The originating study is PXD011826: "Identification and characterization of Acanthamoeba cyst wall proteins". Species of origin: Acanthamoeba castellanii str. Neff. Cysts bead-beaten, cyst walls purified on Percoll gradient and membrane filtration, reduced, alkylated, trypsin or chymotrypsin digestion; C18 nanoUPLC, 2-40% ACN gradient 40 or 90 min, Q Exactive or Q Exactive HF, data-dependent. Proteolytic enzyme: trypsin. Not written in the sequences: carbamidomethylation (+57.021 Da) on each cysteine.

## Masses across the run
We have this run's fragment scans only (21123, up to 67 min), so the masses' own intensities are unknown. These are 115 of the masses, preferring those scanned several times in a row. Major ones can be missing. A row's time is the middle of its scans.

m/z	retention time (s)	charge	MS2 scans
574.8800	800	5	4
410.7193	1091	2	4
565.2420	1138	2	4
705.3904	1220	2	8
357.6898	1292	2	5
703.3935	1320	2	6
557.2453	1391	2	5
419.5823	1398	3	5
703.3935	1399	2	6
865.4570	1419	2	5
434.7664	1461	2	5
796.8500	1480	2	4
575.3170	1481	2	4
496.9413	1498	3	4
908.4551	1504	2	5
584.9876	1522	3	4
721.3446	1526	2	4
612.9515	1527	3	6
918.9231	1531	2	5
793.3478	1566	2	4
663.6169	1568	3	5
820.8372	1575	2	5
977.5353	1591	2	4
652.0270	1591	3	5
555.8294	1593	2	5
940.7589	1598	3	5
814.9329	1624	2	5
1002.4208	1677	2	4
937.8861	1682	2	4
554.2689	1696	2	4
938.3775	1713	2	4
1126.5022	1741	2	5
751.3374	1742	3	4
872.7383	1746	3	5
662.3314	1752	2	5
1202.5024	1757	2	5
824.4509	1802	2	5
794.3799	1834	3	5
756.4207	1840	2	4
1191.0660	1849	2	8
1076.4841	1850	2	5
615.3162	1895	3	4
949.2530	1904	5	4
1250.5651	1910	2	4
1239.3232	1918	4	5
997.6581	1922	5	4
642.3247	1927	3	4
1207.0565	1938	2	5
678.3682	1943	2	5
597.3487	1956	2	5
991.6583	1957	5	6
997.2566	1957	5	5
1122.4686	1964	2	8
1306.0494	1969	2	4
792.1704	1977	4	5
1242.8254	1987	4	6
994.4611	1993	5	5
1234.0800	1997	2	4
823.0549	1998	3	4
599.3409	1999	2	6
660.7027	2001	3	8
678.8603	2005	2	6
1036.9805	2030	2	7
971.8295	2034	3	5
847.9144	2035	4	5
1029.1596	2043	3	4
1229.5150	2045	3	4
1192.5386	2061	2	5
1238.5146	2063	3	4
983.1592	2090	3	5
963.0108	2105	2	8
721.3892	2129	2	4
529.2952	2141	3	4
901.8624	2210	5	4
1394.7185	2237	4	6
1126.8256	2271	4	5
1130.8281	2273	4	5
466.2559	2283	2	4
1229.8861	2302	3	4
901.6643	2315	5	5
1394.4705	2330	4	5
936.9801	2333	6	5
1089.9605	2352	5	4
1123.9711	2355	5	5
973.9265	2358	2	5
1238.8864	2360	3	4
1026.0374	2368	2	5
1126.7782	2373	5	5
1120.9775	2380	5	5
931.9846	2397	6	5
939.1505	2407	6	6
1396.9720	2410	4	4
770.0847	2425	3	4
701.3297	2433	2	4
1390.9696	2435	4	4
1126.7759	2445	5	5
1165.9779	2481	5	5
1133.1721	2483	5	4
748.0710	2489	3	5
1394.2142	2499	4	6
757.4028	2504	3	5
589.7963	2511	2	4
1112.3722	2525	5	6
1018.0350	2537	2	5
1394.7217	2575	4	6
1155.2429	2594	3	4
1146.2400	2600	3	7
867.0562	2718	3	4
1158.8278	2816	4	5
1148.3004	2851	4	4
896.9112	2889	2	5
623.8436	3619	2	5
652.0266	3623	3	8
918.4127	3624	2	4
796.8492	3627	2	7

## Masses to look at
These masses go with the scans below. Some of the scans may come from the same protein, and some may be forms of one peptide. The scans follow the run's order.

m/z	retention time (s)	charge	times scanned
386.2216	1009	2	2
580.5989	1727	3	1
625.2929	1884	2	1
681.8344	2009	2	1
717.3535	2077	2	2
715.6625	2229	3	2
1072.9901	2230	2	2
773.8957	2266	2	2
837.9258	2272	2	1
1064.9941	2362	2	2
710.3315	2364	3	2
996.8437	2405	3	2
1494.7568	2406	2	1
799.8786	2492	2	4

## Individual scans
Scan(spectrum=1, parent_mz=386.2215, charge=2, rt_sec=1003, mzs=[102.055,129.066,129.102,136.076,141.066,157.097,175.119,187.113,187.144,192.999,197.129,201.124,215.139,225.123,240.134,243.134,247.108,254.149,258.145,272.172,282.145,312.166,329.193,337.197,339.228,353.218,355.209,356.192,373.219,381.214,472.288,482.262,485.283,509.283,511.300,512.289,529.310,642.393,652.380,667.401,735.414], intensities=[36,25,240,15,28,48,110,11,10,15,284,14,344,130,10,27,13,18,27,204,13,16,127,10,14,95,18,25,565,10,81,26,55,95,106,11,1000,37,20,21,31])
Proposed peptide: ELGVTPR
Estimated confidence: 99%
Next best: n/a
Peak assignments:
| m/z | ion |
|---|---|
| 102.055 | a1 |
| 129.102 | internal GV-CO |
| 157.097 | internal GV |
| 175.119 | y1 |
| 201.124 | internal VT |
| 215.139 | a2 |
| 225.123 | b2-H2O |
| 240.134 | internal GVT-H2O |
| 243.134 | b2 |
| 258.145 | internal GVT |
| 272.172 | y2 |
| 282.145 | b3-H2O |
| 355.209 | y3-H2O |
| 356.192 | y3-NH3 |
| 373.219 | y3 |
| 381.214 | b4-H2O |
| 472.288 | y4 |
| 482.262 | b5-H2O |
| 511.300 | y5-H2O |
| 529.310 | y5 |
| 642.393 | y6 |

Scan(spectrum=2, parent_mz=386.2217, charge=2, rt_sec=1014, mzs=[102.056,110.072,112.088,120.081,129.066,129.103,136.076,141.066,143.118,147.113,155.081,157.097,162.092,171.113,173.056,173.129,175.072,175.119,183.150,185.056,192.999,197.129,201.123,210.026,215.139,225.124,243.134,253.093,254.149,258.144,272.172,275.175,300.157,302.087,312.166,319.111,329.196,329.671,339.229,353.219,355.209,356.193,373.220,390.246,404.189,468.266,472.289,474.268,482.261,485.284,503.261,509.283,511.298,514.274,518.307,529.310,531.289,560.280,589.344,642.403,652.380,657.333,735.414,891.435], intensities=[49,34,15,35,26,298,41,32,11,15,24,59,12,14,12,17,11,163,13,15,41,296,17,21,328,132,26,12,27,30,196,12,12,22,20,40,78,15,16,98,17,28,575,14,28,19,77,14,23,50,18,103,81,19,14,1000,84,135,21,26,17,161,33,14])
Same precursor as scan 1 and at about the same time. Recurring here: scan 1's b2, y1, y2, y3, y4 and y5.
Proposed peptide: ELGVTPR
Estimated confidence: 99%
Next best: n/a
Peak assignments:
| m/z | ion |
|---|---|
| 102.056 | a1 |
| 112.088 | imm. R-NH3 |
| 129.103 | internal GV-CO |
| 143.118 | internal LG-CO |
| 157.097 | internal GV |
| 171.113 | internal LG |
| 173.129 | internal VT-CO |
| 175.119 | y1 |
| 201.123 | internal VT |
| 215.139 | a2 |
| 225.124 | b2-H2O |
| 243.134 | b2 |
| 258.144 | internal GVT |
| 272.172 | y2 |
| 300.157 | b3 |
| 355.209 | y3-H2O |
| 356.193 | y3-NH3 |
| 373.220 | y3 |
| 472.289 | y4 |
| 482.261 | b5-H2O |
| 511.298 | y5-H2O |
| 529.310 | y5 |

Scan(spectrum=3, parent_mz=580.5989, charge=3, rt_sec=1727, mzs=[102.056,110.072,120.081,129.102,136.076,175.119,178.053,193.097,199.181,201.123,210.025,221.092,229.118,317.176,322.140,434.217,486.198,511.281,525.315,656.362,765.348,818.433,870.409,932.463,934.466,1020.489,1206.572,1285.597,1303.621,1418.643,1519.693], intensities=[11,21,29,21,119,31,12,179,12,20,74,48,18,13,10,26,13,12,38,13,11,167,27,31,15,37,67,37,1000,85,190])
Proposed peptide: GYTDPWSDLRDMQR
Estimated confidence: 99%
Next best: n/a
Peak assignments:
| m/z | ion |
|---|---|
| 136.076 | imm. Y |
| 175.119 | y1 |
| 193.097 | a2 |
| 201.123 | internal DL-CO |
| 221.092 | b2 |
| 229.118 | internal DL |
| 322.140 | b3 |
| 434.217 | y3 |
| 486.198 | internal DPWS |
| 818.433 | y6 |
| 1020.489 | y8 |
| 1206.572 | y9 |
| 1285.597 | y10-H2O |
| 1303.621 | y10 |
| 1418.643 | y11 |
| 1519.693 | y12 |

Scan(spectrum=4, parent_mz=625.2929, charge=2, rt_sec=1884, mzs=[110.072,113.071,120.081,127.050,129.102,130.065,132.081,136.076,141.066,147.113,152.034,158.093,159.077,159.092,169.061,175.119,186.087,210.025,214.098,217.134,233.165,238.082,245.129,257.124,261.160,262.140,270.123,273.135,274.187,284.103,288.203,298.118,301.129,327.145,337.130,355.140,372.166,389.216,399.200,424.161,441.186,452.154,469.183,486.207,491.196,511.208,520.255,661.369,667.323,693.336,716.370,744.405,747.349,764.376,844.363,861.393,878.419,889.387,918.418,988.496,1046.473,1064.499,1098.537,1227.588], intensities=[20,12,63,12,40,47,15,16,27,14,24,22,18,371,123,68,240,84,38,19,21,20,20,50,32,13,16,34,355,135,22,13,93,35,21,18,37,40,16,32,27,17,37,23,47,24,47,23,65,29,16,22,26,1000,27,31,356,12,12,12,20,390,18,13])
Proposed peptide: GQWNPFMDVR
Estimated confidence: 99%
Next best: n/a
Peak assignments:
| m/z | ion |
|---|---|
| 120.081 | imm. F |
| 158.093 | a2 |
| 159.092 | imm. W |
| 169.061 | b2-NH3 |
| 175.119 | y1 |
| 186.087 | b2 |
| 217.134 | internal PF-CO |
| 245.129 | internal PF |
| 273.135 | internal WN-CO |
| 274.187 | y2 |
| 301.129 | internal WN |
| 355.140 | b3-NH3 |
| 372.166 | b3 |
| 389.216 | y3 |
| 469.183 | b4-NH3 |
| 486.207 | b4 |
| 491.196 | internal PFMD |
| 520.255 | y4 |
| 667.323 | y5 |
| 747.349 | y6-NH3 |
| 764.376 | y6 |
| 861.393 | y7-NH3 |
| 878.419 | y7 |
| 1064.499 | y8 |

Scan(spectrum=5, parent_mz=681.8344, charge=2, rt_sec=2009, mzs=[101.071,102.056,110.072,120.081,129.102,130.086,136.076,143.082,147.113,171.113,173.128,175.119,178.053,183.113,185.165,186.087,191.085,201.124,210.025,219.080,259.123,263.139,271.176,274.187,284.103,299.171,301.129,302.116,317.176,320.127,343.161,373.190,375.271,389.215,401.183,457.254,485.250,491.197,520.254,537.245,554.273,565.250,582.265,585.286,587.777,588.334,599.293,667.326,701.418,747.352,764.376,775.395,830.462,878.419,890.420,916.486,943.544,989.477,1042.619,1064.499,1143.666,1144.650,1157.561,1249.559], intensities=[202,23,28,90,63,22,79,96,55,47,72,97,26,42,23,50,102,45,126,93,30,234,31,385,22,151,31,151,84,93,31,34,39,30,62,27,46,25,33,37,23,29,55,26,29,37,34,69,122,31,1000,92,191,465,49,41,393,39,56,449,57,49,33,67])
Relative to scan 4, this peptide measures about 113.08 Da heavier. The peaks in common include that scan's y1, y2, y3, y4, y5, y6, y7 and y8. Shifted by that mass: scan 4's b2 to 299.171 (b3 here), b3 to 485.250 (b4 here), b4 to 599.293 (b5 here).
Proposed peptide: LGQWNPFMDVR
Estimated confidence: 99%
Next best: n/a
Peak assignments:
| m/z | ion |
|---|---|
| 101.071 | imm. Q |
| 120.081 | imm. F |
| 171.113 | b2 |
| 175.119 | y1 |
| 186.087 | internal GQ |
| 271.176 | a3 |
| 274.187 | y2 |
| 299.171 | b3 |
| 301.129 | internal WN |
| 389.215 | y3 |
| 457.254 | a4 |
| 485.250 | b4 |
| 491.197 | internal PFMD |
| 520.254 | y4 |
| 582.265 | b5-NH3 |
| 587.777 | y9-H2O²⁺ |
| 599.293 | b5 |
| 667.326 | y5 |
| 747.352 | y6-NH3 |
| 764.376 | y6 |
| 878.419 | y7 |
| 1064.499 | y8 |

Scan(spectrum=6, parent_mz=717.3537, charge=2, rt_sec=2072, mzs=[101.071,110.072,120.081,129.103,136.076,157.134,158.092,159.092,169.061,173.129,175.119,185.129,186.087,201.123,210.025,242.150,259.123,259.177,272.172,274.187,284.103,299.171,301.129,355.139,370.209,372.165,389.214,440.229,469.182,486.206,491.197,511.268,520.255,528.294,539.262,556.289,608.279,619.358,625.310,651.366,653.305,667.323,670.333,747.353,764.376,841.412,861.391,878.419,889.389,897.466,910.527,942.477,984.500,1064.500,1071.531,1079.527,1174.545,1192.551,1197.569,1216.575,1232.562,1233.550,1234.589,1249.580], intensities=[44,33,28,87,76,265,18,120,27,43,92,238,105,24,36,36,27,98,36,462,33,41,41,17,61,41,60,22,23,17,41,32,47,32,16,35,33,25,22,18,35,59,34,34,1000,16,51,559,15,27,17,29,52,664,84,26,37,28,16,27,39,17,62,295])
Compared with scan 5, this peptide measures about 71.04 Da heavier. Recurring here: scan 5's y1, y2, y3, y4, y5, y6, y7 and y8. Moved by the same mass: that scan's b2 to 242.150 (b3 here), b3 to 370.209 (b4 here), b4 to 556.289 (b5 here), b5 to 670.333 (b6 here).
Proposed peptide: ALGQWNPFMDVR
Estimated confidence: 99%
Next best: n/a
Peak assignments:
| m/z | ion |
|---|---|
| 101.071 | imm. Q |
| 120.081 | imm. F |
| 157.134 | a2 |
| 158.092 | y1-NH3 |
| 159.092 | imm. W |
| 175.119 | y1 |
| 185.129 | b2 |
| 186.087 | internal GQ |
| 242.150 | b3 |
| 274.187 | y2 |
| 299.171 | internal LGQ |
| 301.129 | internal WN |
| 370.209 | b4 |
| 372.165 | internal GQW |
| 389.214 | y3 |
| 486.206 | internal GQWN |
| 491.197 | internal PFMD |
| 520.255 | y4 |
| 528.294 | a5 |
| 539.262 | b5-NH3 |
| 556.289 | b5 |
| 653.305 | b6-NH3 |
| 667.323 | y5 |
| 670.333 | b6 |
| 747.353 | y6-NH3 |
| 764.376 | y6 |
| 861.391 | y7-NH3 |
| 878.419 | y7 |
| 1064.500 | y8 |
| 1174.545 | y9-H2O |
| 1192.551 | y9 |
| 1232.562 | y10-NH3 |
| 1249.580 | y10 |

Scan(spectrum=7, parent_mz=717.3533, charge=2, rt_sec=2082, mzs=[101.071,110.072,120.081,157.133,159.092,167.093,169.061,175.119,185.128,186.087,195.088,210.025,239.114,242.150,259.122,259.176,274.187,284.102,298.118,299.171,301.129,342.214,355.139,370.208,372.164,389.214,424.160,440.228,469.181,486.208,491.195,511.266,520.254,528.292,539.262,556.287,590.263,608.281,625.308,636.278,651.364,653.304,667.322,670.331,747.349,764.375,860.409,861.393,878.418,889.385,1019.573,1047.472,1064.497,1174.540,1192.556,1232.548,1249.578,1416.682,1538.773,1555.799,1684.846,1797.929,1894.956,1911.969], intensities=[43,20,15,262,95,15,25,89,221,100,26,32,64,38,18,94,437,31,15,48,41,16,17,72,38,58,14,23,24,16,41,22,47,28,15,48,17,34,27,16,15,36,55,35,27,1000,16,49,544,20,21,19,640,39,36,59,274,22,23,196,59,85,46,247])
The same precursor as scan 6 and at about the same time. Recurring here: scan 6's y3, y4, y5, y6, y7, y8, y9 and y10.
Proposed peptide: ALGQWNPFMDVR
Estimated confidence: 99%
Next best: n/a
Peak assignments:
| m/z | ion |
|---|---|
| 101.071 | imm. Q |
| 120.081 | imm. F |
| 157.133 | a2 |
| 159.092 | imm. W |
| 175.119 | y1 |
| 185.128 | b2 |
| 186.087 | internal GQ |
| 242.150 | b3 |
| 274.187 | y2 |
| 299.171 | internal LGQ |
| 301.129 | internal WN |
| 342.214 | a4 |
| 370.208 | b4 |
| 372.164 | internal GQW |
| 389.214 | y3 |
| 486.208 | internal GQWN |
| 491.195 | internal PFMD |
| 520.254 | y4 |
| 528.292 | a5 |
| 539.262 | b5-NH3 |
| 556.287 | b5 |
| 590.263 | internal PFMDV |
| 653.304 | b6-NH3 |
| 667.322 | y5 |
| 670.331 | b6 |
| 747.349 | y6-NH3 |
| 764.375 | y6 |
| 860.409 | y7-H2O |
| 861.393 | y7-NH3 |
| 878.418 | y7 |
| 1047.472 | y8-NH3 |
| 1064.497 | y8 |
| 1174.540 | y9-H2O |
| 1192.556 | y9 |
| 1232.548 | y10-NH3 |
| 1249.578 | y10 |

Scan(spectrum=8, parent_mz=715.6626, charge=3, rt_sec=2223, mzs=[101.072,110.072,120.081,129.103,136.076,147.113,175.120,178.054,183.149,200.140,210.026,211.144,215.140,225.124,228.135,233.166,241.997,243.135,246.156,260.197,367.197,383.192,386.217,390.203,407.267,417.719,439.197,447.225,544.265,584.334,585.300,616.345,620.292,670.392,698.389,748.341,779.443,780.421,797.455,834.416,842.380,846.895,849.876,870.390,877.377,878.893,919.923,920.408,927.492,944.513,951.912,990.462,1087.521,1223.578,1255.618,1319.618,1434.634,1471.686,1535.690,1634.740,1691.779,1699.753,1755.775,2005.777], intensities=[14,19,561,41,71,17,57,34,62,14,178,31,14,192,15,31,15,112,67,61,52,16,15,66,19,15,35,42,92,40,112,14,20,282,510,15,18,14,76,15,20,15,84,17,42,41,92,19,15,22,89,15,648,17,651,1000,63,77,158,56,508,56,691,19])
Proposed peptide: (ac)-SLFGYTDPWSDLRDM(ox)QR
Estimated confidence: 99%
Next best: n/a
Peak assignments:
| m/z | ion |
|---|---|
| 101.072 | imm. Q |
| 120.081 | imm. F |
| 136.076 | imm. Y |
| 175.120 | y1 |
| 215.140 | a2 |
| 225.124 | b2-H2O |
| 243.135 | b2 |
| 386.217 | y3-CH4SO |
| 390.203 | b3 |
| 417.719 | y6²⁺ |
| 447.225 | b4 |
| 834.416 | y6 |
| 849.876 | y13²⁺ |
| 919.923 | y15-CH4SO²⁺ |
| 951.912 | y15²⁺ |
| 1255.618 | y10-CH4SO |
| 1319.618 | y10 |
| 1434.634 | y11 |
| 1471.686 | y12-CH4SO |
| 1535.690 | y12 |
| 1691.779 | y14-CH4SO |
| 1755.775 | y14 |

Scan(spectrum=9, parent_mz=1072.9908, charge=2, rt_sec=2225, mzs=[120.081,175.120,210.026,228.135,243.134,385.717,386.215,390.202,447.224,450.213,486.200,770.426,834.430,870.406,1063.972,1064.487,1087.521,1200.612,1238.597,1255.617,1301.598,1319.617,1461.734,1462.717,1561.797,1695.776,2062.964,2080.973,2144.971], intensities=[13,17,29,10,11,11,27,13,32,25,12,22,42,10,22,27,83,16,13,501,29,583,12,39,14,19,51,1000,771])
The same neutral mass as scan 8, at another charge and at about the same time. The peaks in common include that scan's b2, b3, b4, y1, y6 and y10.
Proposed peptide: (ac)-SLFGYTDPWSDLRDM(ox)QR
Estimated confidence: 90%
Next best: n/a
Peak assignments:
| m/z | ion |
|---|---|
| 120.081 | imm. F |
| 175.120 | y1 |
| 243.134 | b2 |
| 386.215 | y3-CH4SO |
| 390.202 | b3 |
| 447.224 | b4 |
| 450.213 | y3 |
| 486.200 | internal DPWS |
| 770.426 | y6-CH4SO |
| 834.430 | y6 |
| 1255.617 | y10-CH4SO |
| 1301.598 | y10-H2O |
| 1319.617 | y10 |
| 1695.776 | b14 |
| 2144.971 | prec |

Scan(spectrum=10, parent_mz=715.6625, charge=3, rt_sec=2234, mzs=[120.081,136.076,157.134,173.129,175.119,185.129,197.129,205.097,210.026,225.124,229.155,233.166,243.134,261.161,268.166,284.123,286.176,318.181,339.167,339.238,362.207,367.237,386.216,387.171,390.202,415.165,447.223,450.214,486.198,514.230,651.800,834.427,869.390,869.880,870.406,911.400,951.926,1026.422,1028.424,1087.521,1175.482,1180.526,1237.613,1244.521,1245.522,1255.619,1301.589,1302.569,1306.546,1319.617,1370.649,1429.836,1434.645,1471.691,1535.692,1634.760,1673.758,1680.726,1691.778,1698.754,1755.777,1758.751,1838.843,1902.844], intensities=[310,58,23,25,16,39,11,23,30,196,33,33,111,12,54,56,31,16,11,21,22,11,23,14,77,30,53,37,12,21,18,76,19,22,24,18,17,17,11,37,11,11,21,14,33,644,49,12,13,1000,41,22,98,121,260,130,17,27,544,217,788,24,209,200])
The same precursor as scan 8 and at about the same time. Recurring here: scan 8's b4, y1, y6, y10, y11, y12, y14 and y15²⁺.
Proposed peptide: (ac)-SLFGYTDPWSDLRDM(ox)QR
Estimated confidence: 99%
Next best: n/a
Peak assignments:
| m/z | ion |
|---|---|
| 120.081 | imm. F |
| 136.076 | imm. Y |
| 175.119 | y1 |
| 205.097 | internal FG |
| 225.124 | b2-H2O |
| 233.166 | internal LF-CO |
| 243.134 | b2 |
| 261.161 | internal LF |
| 318.181 | internal LFG |
| 362.207 | a3 |
| 386.216 | y3-CH4SO |
| 390.202 | b3 |
| 447.223 | b4 |
| 450.214 | y3 |
| 486.198 | internal DPWS |
| 651.800 | y10-NH3²⁺ |
| 834.427 | y6 |
| 869.390 | y14-H2O²⁺ |
| 869.880 | y14-NH3²⁺ |
| 951.926 | y15²⁺ |
| 1255.619 | y10-CH4SO |
| 1319.617 | y10 |
| 1370.649 | y11-CH4SO |
| 1434.645 | y11 |
| 1471.691 | y12-CH4SO |
| 1535.692 | y12 |
| 1634.760 | y13-CH4SO |
| 1691.778 | y14-CH4SO |
| 1698.754 | y13 |
| 1755.777 | y14 |
| 1838.843 | y15-CH4SO |
| 1902.844 | y15 |

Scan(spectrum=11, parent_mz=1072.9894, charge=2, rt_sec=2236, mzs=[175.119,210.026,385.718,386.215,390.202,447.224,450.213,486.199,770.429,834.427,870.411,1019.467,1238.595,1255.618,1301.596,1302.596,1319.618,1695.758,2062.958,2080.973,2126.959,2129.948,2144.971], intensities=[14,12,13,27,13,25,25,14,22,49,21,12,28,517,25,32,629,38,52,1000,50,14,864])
The same neutral mass as scan 10, in a different charge state and at about the same time. The peaks in common include that scan's b3, b4, y1, y3, y6 and y10.
Proposed peptide: (ac)-SLFGYTDPWSDLRDM(ox)QR
Estimated confidence: 90%
Next best: n/a
Peak assignments:
| m/z | ion |
|---|---|
| 175.119 | y1 |
| 386.215 | y3-CH4SO |
| 390.202 | b3 |
| 447.224 | b4 |
| 450.213 | y3 |
| 486.199 | internal DPWS |
| 770.429 | y6-CH4SO |
| 834.427 | y6 |
| 1019.467 | y8-NH3 |
| 1255.618 | y10-CH4SO |
| 1301.596 | y10-H2O |
| 1302.596 | y10-NH3 |
| 1319.618 | y10 |
| 1695.758 | b14 |
| 2144.971 | prec |

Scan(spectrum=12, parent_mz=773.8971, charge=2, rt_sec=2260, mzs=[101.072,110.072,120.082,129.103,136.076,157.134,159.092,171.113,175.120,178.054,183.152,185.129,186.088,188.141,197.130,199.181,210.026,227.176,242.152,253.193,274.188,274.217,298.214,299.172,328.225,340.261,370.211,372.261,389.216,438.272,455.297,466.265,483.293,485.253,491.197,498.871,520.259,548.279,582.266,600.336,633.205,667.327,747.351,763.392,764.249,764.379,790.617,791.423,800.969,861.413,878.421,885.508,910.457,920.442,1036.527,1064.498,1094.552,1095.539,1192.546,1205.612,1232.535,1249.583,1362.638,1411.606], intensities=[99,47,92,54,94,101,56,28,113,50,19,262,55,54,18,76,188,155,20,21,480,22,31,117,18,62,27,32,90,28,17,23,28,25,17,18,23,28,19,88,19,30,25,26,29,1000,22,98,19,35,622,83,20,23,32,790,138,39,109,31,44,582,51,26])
Compared with scan 6, the neutral mass is about 113.09 Da heavier. Recurring here: that scan's y2, y3, y4, y5, y6, y7, y8 and y10. Shifted by that mass: that scan's b2 to 298.214 (b3 here), b4 to 483.293 (b5 here).
Proposed peptide: LALGQWNPFMDVR
Estimated confidence: 99%
Next best: n/a
Peak assignments:
| m/z | ion |
|---|---|
| 101.072 | imm. Q |
| 120.082 | imm. F |
| 157.134 | a2 |
| 159.092 | imm. W |
| 171.113 | internal LG |
| 175.120 | y1 |
| 185.129 | b2 |
| 186.088 | internal GQ |
| 242.152 | internal ALG |
| 274.188 | y2 |
| 298.214 | b3 |
| 299.172 | internal LGQ |
| 370.211 | internal ALGQ |
| 389.216 | y3 |
| 455.297 | a5 |
| 466.265 | b5-NH3 |
| 483.293 | b5 |
| 485.253 | internal LGQW |
| 491.197 | internal PFMD |
| 520.259 | y4 |
| 667.327 | y5 |
| 747.351 | y6-NH3 |
| 764.379 | y6 |
| 878.421 | y7 |
| 1064.498 | y8 |
| 1249.583 | y10 |

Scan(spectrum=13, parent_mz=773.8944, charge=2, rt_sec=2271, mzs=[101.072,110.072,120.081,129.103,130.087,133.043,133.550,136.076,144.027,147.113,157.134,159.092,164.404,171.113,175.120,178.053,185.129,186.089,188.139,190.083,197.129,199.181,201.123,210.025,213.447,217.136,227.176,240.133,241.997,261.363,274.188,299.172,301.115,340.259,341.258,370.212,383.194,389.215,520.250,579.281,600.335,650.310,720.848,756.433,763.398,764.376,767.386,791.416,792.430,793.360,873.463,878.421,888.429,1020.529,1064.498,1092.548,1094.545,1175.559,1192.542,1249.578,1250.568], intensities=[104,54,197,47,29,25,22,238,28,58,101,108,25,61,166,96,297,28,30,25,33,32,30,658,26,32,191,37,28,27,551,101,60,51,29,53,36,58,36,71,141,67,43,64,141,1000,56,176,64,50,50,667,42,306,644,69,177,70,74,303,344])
Same precursor as scan 12 and at about the same time. Recurring here: scan 12's y1, y2, y3, y4, y6, y7, y8 and y10.
Proposed peptide: LALGQWNPFMDVR
Estimated confidence: 99%
Next best: n/a
Peak assignments:
| m/z | ion |
|---|---|
| 101.072 | imm. Q |
| 120.081 | imm. F |
| 157.134 | a2 |
| 159.092 | imm. W |
| 171.113 | internal LG |
| 175.120 | y1 |
| 185.129 | b2 |
| 186.089 | internal GQ |
| 274.188 | y2 |
| 299.172 | internal LGQ |
| 370.212 | internal ALGQ |
| 389.215 | y3 |
| 520.250 | y4 |
| 764.376 | y6 |
| 878.421 | y7 |
| 1064.498 | y8 |
| 1249.578 | y10 |

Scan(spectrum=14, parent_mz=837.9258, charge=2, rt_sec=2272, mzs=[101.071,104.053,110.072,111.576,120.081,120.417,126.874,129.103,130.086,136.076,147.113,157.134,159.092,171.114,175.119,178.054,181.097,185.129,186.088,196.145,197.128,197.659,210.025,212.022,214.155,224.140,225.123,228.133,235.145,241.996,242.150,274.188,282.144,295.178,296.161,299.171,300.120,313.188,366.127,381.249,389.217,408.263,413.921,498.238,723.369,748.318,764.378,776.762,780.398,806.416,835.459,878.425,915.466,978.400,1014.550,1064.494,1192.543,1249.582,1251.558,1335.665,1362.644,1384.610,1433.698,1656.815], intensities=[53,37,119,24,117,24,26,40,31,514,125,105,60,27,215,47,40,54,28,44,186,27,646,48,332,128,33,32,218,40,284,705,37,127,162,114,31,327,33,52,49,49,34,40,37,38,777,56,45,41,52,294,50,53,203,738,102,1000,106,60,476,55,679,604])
Compared with scan 12, this peptide measures about 128.06 Da heavier. Shared peaks include that scan's y1, y2, y3, y6, y7, y8 and y10. Moved by the same mass: scan 12's b2 to 313.188 (b3 here).
Proposed peptide: QLALGQWNPFMDVR
Estimated confidence: 99%
Next best: n/a
Peak assignments:
| m/z | ion |
|---|---|
| 101.071 | a1 |
| 104.053 | imm. M |
| 120.081 | imm. F |
| 157.134 | internal LA-CO |
| 159.092 | imm. W |
| 171.114 | internal LG |
| 175.119 | y1 |
| 185.129 | internal LA |
| 186.088 | internal GQ |
| 214.155 | a2 |
| 224.140 | b2-H2O |
| 225.123 | b2-NH3 |
| 242.150 | b2 |
| 274.188 | y2 |
| 295.178 | b3-H2O |
| 296.161 | b3-NH3 |
| 299.171 | internal LGQ |
| 313.188 | b3 |
| 389.217 | y3 |
| 408.263 | b4-H2O |
| 764.378 | y6 |
| 780.398 | b7-NH3 |
| 878.425 | y7 |
| 1064.494 | y8 |
| 1192.543 | y9 |
| 1249.582 | y10 |
| 1362.644 | y11 |
| 1433.698 | y12 |

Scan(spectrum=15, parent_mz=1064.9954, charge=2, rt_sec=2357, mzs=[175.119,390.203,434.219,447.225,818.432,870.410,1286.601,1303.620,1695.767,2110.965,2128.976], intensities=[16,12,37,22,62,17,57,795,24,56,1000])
Against scan 11, the neutral mass is about 15.99 Da lighter. Recurring here: that scan's b3, b4, b14 and y1. Shifted by that mass: that scan's y3 to 434.219, y6 to 818.432, y10 to 1303.620.
Proposed peptide: (ac)-SLFGYTDPWSDLRDMQR
Estimated confidence: 90%
Next best: n/a
Peak assignments:
| m/z | ion |
|---|---|
| 175.119 | y1 |
| 390.203 | b3 |
| 434.219 | y3 |
| 447.225 | b4 |
| 818.432 | y6 |
| 1286.601 | y10-NH3 |
| 1303.620 | y10 |
| 1695.767 | b14 |
| 2128.976 | prec |

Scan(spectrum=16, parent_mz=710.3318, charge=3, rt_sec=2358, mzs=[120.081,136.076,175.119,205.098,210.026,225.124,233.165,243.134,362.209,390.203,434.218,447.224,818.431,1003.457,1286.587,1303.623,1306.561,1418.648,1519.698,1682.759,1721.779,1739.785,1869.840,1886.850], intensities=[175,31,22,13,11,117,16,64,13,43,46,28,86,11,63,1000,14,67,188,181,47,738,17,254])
The same neutral mass as scan 15, in a different charge state and at about the same time. The peaks in common include that scan's b3, b4, y1, y3, y6 and y10.
Proposed peptide: (ac)-SLFGYTDPWSDLRDMQR
Estimated confidence: 99%
Next best: n/a
Peak assignments:
| m/z | ion |
|---|---|
| 120.081 | imm. F |
| 136.076 | imm. Y |
| 175.119 | y1 |
| 205.098 | internal FG |
| 225.124 | b2-H2O |
| 243.134 | b2 |
| 362.209 | a3 |
| 390.203 | b3 |
| 434.218 | y3 |
| 447.224 | b4 |
| 818.431 | y6 |
| 1003.457 | y8-NH3 |
| 1286.587 | y10-NH3 |
| 1303.623 | y10 |
| 1418.648 | y11 |
| 1519.698 | y12 |
| 1682.759 | y13 |
| 1721.779 | y14-H2O |
| 1739.785 | y14 |
| 1869.840 | y15-NH3 |
| 1886.850 | y15 |

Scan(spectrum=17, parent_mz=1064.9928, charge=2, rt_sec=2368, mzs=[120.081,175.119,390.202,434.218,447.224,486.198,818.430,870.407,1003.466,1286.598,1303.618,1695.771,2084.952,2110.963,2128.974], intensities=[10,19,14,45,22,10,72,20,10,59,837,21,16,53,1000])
Same neutral mass as scan 16, in a different charge state and at about the same time. Recurring here: that scan's b3, b4, y1, y3, y6 and y10.
Proposed peptide: (ac)-SLFGYTDPWSDLRDMQR
Estimated confidence: 90%
Next best: n/a
Peak assignments:
| m/z | ion |
|---|---|
| 120.081 | imm. F |
| 175.119 | y1 |
| 390.202 | b3 |
| 434.218 | y3 |
| 447.224 | b4 |
| 486.198 | internal DPWS |
| 818.430 | y6 |
| 1003.466 | y8-NH3 |
| 1286.598 | y10-NH3 |
| 1303.618 | y10 |
| 1695.771 | b14 |
| 2128.974 | prec |

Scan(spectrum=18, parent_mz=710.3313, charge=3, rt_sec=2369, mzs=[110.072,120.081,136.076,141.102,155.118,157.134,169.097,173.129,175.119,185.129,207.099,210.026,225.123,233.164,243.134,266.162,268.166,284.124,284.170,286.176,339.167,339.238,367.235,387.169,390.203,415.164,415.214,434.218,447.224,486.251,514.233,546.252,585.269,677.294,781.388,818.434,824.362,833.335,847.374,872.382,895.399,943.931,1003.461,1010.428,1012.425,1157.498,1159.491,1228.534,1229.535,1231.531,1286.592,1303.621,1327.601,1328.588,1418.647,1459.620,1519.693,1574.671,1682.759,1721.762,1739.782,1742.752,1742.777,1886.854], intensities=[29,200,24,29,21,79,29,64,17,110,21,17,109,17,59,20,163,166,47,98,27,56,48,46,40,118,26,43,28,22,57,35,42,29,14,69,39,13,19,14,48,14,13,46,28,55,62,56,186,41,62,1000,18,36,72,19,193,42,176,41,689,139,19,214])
Same neutral mass as scan 17, at another charge and at about the same time. Recurring here: that scan's b3, b4, y1, y3, y6 and y10.
Proposed peptide: (ac)-SLFGYTDPWSDLRDMQR
Estimated confidence: 99%
Next best: n/a
Peak assignments:
| m/z | ion |
|---|---|
| 120.081 | imm. F |
| 136.076 | imm. Y |
| 175.119 | y1 |
| 225.123 | b2-H2O |
| 243.134 | b2 |
| 390.203 | b3 |
| 434.218 | y3 |
| 447.224 | b4 |
| 818.434 | y6 |
| 943.931 | y15²⁺ |
| 1003.461 | y8-NH3 |
| 1286.592 | y10-NH3 |
| 1303.621 | y10 |
| 1418.647 | y11 |
| 1519.693 | y12 |
| 1682.759 | y13 |
| 1721.762 | y14-H2O |
| 1739.782 | y14 |
| 1886.854 | y15 |

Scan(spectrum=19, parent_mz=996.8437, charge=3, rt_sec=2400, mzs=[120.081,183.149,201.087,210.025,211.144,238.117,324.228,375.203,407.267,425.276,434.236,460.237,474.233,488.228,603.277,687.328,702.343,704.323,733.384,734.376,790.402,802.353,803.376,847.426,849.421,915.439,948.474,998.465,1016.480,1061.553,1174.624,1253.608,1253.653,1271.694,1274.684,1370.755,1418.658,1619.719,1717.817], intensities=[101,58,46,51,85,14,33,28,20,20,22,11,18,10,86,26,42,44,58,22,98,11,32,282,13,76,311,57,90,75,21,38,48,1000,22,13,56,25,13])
Proposed peptide: LMGWAGADITPTGFAEVPLLTGGPTTTTGR
Estimated confidence: 99%
Next best: n/a
Peak assignments:
| m/z | ion |
|---|---|
| 120.081 | imm. F |
| 183.149 | internal PL-CO |
| 201.087 | internal AE |
| 211.144 | internal PL |
| 324.228 | internal PLL |
| 425.276 | internal PLLT |
| 434.236 | y4 |
| 460.237 | a4 |
| 474.233 | internal PTGFA |
| 488.228 | b4 |
| 603.277 | internal PTGFAE |
| 687.328 | b7 |
| 733.384 | y7 |
| 790.402 | y8 |
| 802.353 | b8 |
| 847.426 | y9 |
| 915.439 | b9 |
| 948.474 | y10 |
| 998.465 | b10-H2O |
| 1016.480 | b10 |
| 1061.553 | y11 |
| 1174.624 | y12 |
| 1253.608 | b13-H2O |
| 1271.694 | y13 |
| 1370.755 | y14 |
| 1418.658 | b14 |
| 1717.817 | b17 |

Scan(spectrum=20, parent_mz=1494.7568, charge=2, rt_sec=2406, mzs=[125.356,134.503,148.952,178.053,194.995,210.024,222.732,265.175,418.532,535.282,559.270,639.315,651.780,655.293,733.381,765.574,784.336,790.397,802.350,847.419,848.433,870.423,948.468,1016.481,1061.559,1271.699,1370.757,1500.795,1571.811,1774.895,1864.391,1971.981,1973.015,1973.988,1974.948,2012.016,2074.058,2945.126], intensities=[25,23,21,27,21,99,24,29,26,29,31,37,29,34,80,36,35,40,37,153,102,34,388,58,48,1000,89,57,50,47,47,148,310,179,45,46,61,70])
Same neutral mass as scan 19, at another charge and at about the same time. Recurring here: that scan's b10, y7, y8, y9, y10, y11, y13 and y14.
Proposed peptide: LMGWAGADITPTGFAEVPLLTGGPTTTTGR
Estimated confidence: 90%
Next best: n/a
Peak assignments:
| m/z | ion |
|---|---|
| 535.282 | y5 |
| 559.270 | b5 |
| 733.381 | y7 |
| 784.336 | b8-H2O |
| 790.397 | y8 |
| 802.350 | b8 |
| 847.419 | y9 |
| 948.468 | y10 |
| 1016.481 | b10 |
| 1061.559 | y11 |
| 1271.699 | y13 |
| 1370.757 | y14 |
| 1774.895 | y18 |
| 1973.015 | y20 |
| 2074.058 | y21 |

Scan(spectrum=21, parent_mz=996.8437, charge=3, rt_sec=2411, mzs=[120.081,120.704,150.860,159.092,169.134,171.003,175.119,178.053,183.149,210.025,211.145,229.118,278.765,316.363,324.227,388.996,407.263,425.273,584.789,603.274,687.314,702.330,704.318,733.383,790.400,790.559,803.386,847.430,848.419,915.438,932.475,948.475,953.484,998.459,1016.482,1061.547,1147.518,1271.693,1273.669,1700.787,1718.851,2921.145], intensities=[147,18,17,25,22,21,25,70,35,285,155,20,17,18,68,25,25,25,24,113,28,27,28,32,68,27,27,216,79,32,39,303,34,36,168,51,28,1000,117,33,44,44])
Same precursor as scan 19 and at about the same time. Recurring here: that scan's b9, b10, y7, y8, y9, y10, y11 and y13.
Proposed peptide: LMGWAGADITPTGFAEVPLLTGGPTTTTGR
Estimated confidence: 90%
Next best: n/a
Peak assignments:
| m/z | ion |
|---|---|
| 120.081 | imm. F |
| 159.092 | imm. W |
| 175.119 | y1 |
| 183.149 | internal PL-CO |
| 211.145 | internal PL |
| 229.118 | internal DI |
| 324.227 | internal PLL |
| 425.273 | internal PLLT |
| 603.274 | internal PTGFAE |
| 733.383 | y7 |
| 790.400 | y8 |
| 847.430 | y9 |
| 915.438 | b9 |
| 948.475 | y10 |
| 1016.482 | b10 |
| 1061.547 | y11 |
| 1271.693 | y13 |

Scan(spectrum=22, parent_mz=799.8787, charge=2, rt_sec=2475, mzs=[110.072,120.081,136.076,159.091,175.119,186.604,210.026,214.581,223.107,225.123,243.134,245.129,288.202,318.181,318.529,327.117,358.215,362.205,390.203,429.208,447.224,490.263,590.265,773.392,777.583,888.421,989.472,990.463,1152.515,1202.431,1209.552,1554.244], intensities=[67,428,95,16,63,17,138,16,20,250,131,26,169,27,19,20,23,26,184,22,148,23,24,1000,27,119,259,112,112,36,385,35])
Compared with scan 17, the neutral mass is about 530.23 Da lighter. Recurring here: scan 17's b3, b4 and y1. Shifted by that mass: scan 17's y6 to 288.202 (y2 here), y10 to 773.392 (y6 here).
Proposed peptide: (ac)-SLFGYTDPWSDLR
Estimated confidence: 99%
Next best: n/a
Peak assignments:
| m/z | ion |
|---|---|
| 120.081 | imm. F |
| 136.076 | imm. Y |
| 159.091 | imm. W |
| 175.119 | y1 |
| 225.123 | b2-H2O |
| 243.134 | b2 |
| 288.202 | y2 |
| 318.181 | internal LFG |
| 362.205 | a3 |
| 390.203 | b3 |
| 429.208 | b4-H2O |
| 447.224 | b4 |
| 490.263 | y4 |
| 773.392 | y6 |
| 888.421 | y7 |
| 989.472 | y8 |
| 1209.552 | y10 |

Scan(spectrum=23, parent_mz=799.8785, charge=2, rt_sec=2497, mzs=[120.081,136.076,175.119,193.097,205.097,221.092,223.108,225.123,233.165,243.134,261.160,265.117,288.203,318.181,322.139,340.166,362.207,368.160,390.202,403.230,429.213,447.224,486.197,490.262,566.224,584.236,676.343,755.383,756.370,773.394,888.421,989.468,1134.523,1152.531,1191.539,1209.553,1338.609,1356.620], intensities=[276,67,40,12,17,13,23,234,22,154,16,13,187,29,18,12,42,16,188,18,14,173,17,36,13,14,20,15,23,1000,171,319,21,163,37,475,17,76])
The same precursor as scan 22 and at about the same time. The peaks in common include scan 22's b4, y1, y2, y4, y6, y7, y8 and y10.
Proposed peptide: (ac)-SLFGYTDPWSDLR
Estimated confidence: 99%
Next best: n/a
Peak assignments:
| m/z | ion |
|---|---|
| 120.081 | imm. F |
| 136.076 | imm. Y |
| 175.119 | y1 |
| 193.097 | internal GY-CO |
| 205.097 | internal FG |
| 221.092 | internal GY |
| 225.123 | b2-H2O |
| 233.165 | internal LF-CO |
| 243.134 | b2 |
| 261.160 | internal LF |
| 265.117 | internal YT |
| 288.203 | y2 |
| 318.181 | internal LFG |
| 322.139 | internal GYT |
| 362.207 | a3 |
| 368.160 | internal FGY |
| 390.202 | b3 |
| 403.230 | y3 |
| 429.213 | b4-H2O |
| 447.224 | b4 |
| 486.197 | internal DPWS |
| 490.262 | y4 |
| 676.343 | y5 |
| 755.383 | y6-H2O |
| 756.370 | y6-NH3 |
| 773.394 | y6 |
| 888.421 | y7 |
| 989.468 | y8 |
| 1134.523 | y9-H2O |
| 1152.531 | y9 |
| 1191.539 | y10-H2O |
| 1209.553 | y10 |
| 1338.609 | y11-H2O |
| 1356.620 | y11 |

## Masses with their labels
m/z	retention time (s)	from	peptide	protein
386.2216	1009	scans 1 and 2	ELGVTPR	Hsp20/alpha crystallin superfamily protein (L8GQ10)
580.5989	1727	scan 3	GYTDPWSDLRDMQR	Hsp20/alpha crystallin superfamily protein (L8GQ10)
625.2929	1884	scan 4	GQWNPFMDVR	Hsp20/alpha crystallin superfamily protein (L8GQ10)
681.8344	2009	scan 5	LGQWNPFMDVR	Hsp20/alpha crystallin superfamily protein (L8GQ10)
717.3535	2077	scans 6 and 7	ALGQWNPFMDVR	Hsp20/alpha crystallin superfamily protein (L8GQ10)
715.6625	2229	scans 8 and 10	(ac)-SLFGYTDPWSDLRDM(ox)QR	Hsp20/alpha crystallin superfamily protein (L8GQ10)
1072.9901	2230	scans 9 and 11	(ac)-SLFGYTDPWSDLRDM(ox)QR	Hsp20/alpha crystallin superfamily protein (L8GQ10)
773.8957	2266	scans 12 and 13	LALGQWNPFMDVR	Hsp20/alpha crystallin superfamily protein (L8GQ10)
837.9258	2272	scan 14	QLALGQWNPFMDVR	Hsp20/alpha crystallin superfamily protein (L8GQ10)
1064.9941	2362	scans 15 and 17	(ac)-SLFGYTDPWSDLRDMQR	Hsp20/alpha crystallin superfamily protein (L8GQ10)
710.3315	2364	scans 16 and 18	(ac)-SLFGYTDPWSDLRDMQR	Hsp20/alpha crystallin superfamily protein (L8GQ10)
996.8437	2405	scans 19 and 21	LMGWAGADITPTGFAEVPLLTGGPTTTTGR	Hsp20/alpha crystallin superfamily protein (L8GQ10)
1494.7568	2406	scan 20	LMGWAGADITPTGFAEVPLLTGGPTTTTGR	Hsp20/alpha crystallin superfamily protein (L8GQ10)
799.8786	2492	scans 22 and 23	(ac)-SLFGYTDPWSDLR	Hsp20/alpha crystallin superfamily protein (L8GQ10)

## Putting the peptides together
- Scans 1, 2, 3, 4, 5, 6, 7, 8, 9, 10, 11, 12, 13, 14, 15, 16, 17, 18, 19, 20, 21, 22 and 23: 10 peptides of Hsp20/alpha crystallin superfamily protein (ACA1_390590, L8GQ10). These scans cover residues 2-18, 23-59 and 66-79 of its 214 residues.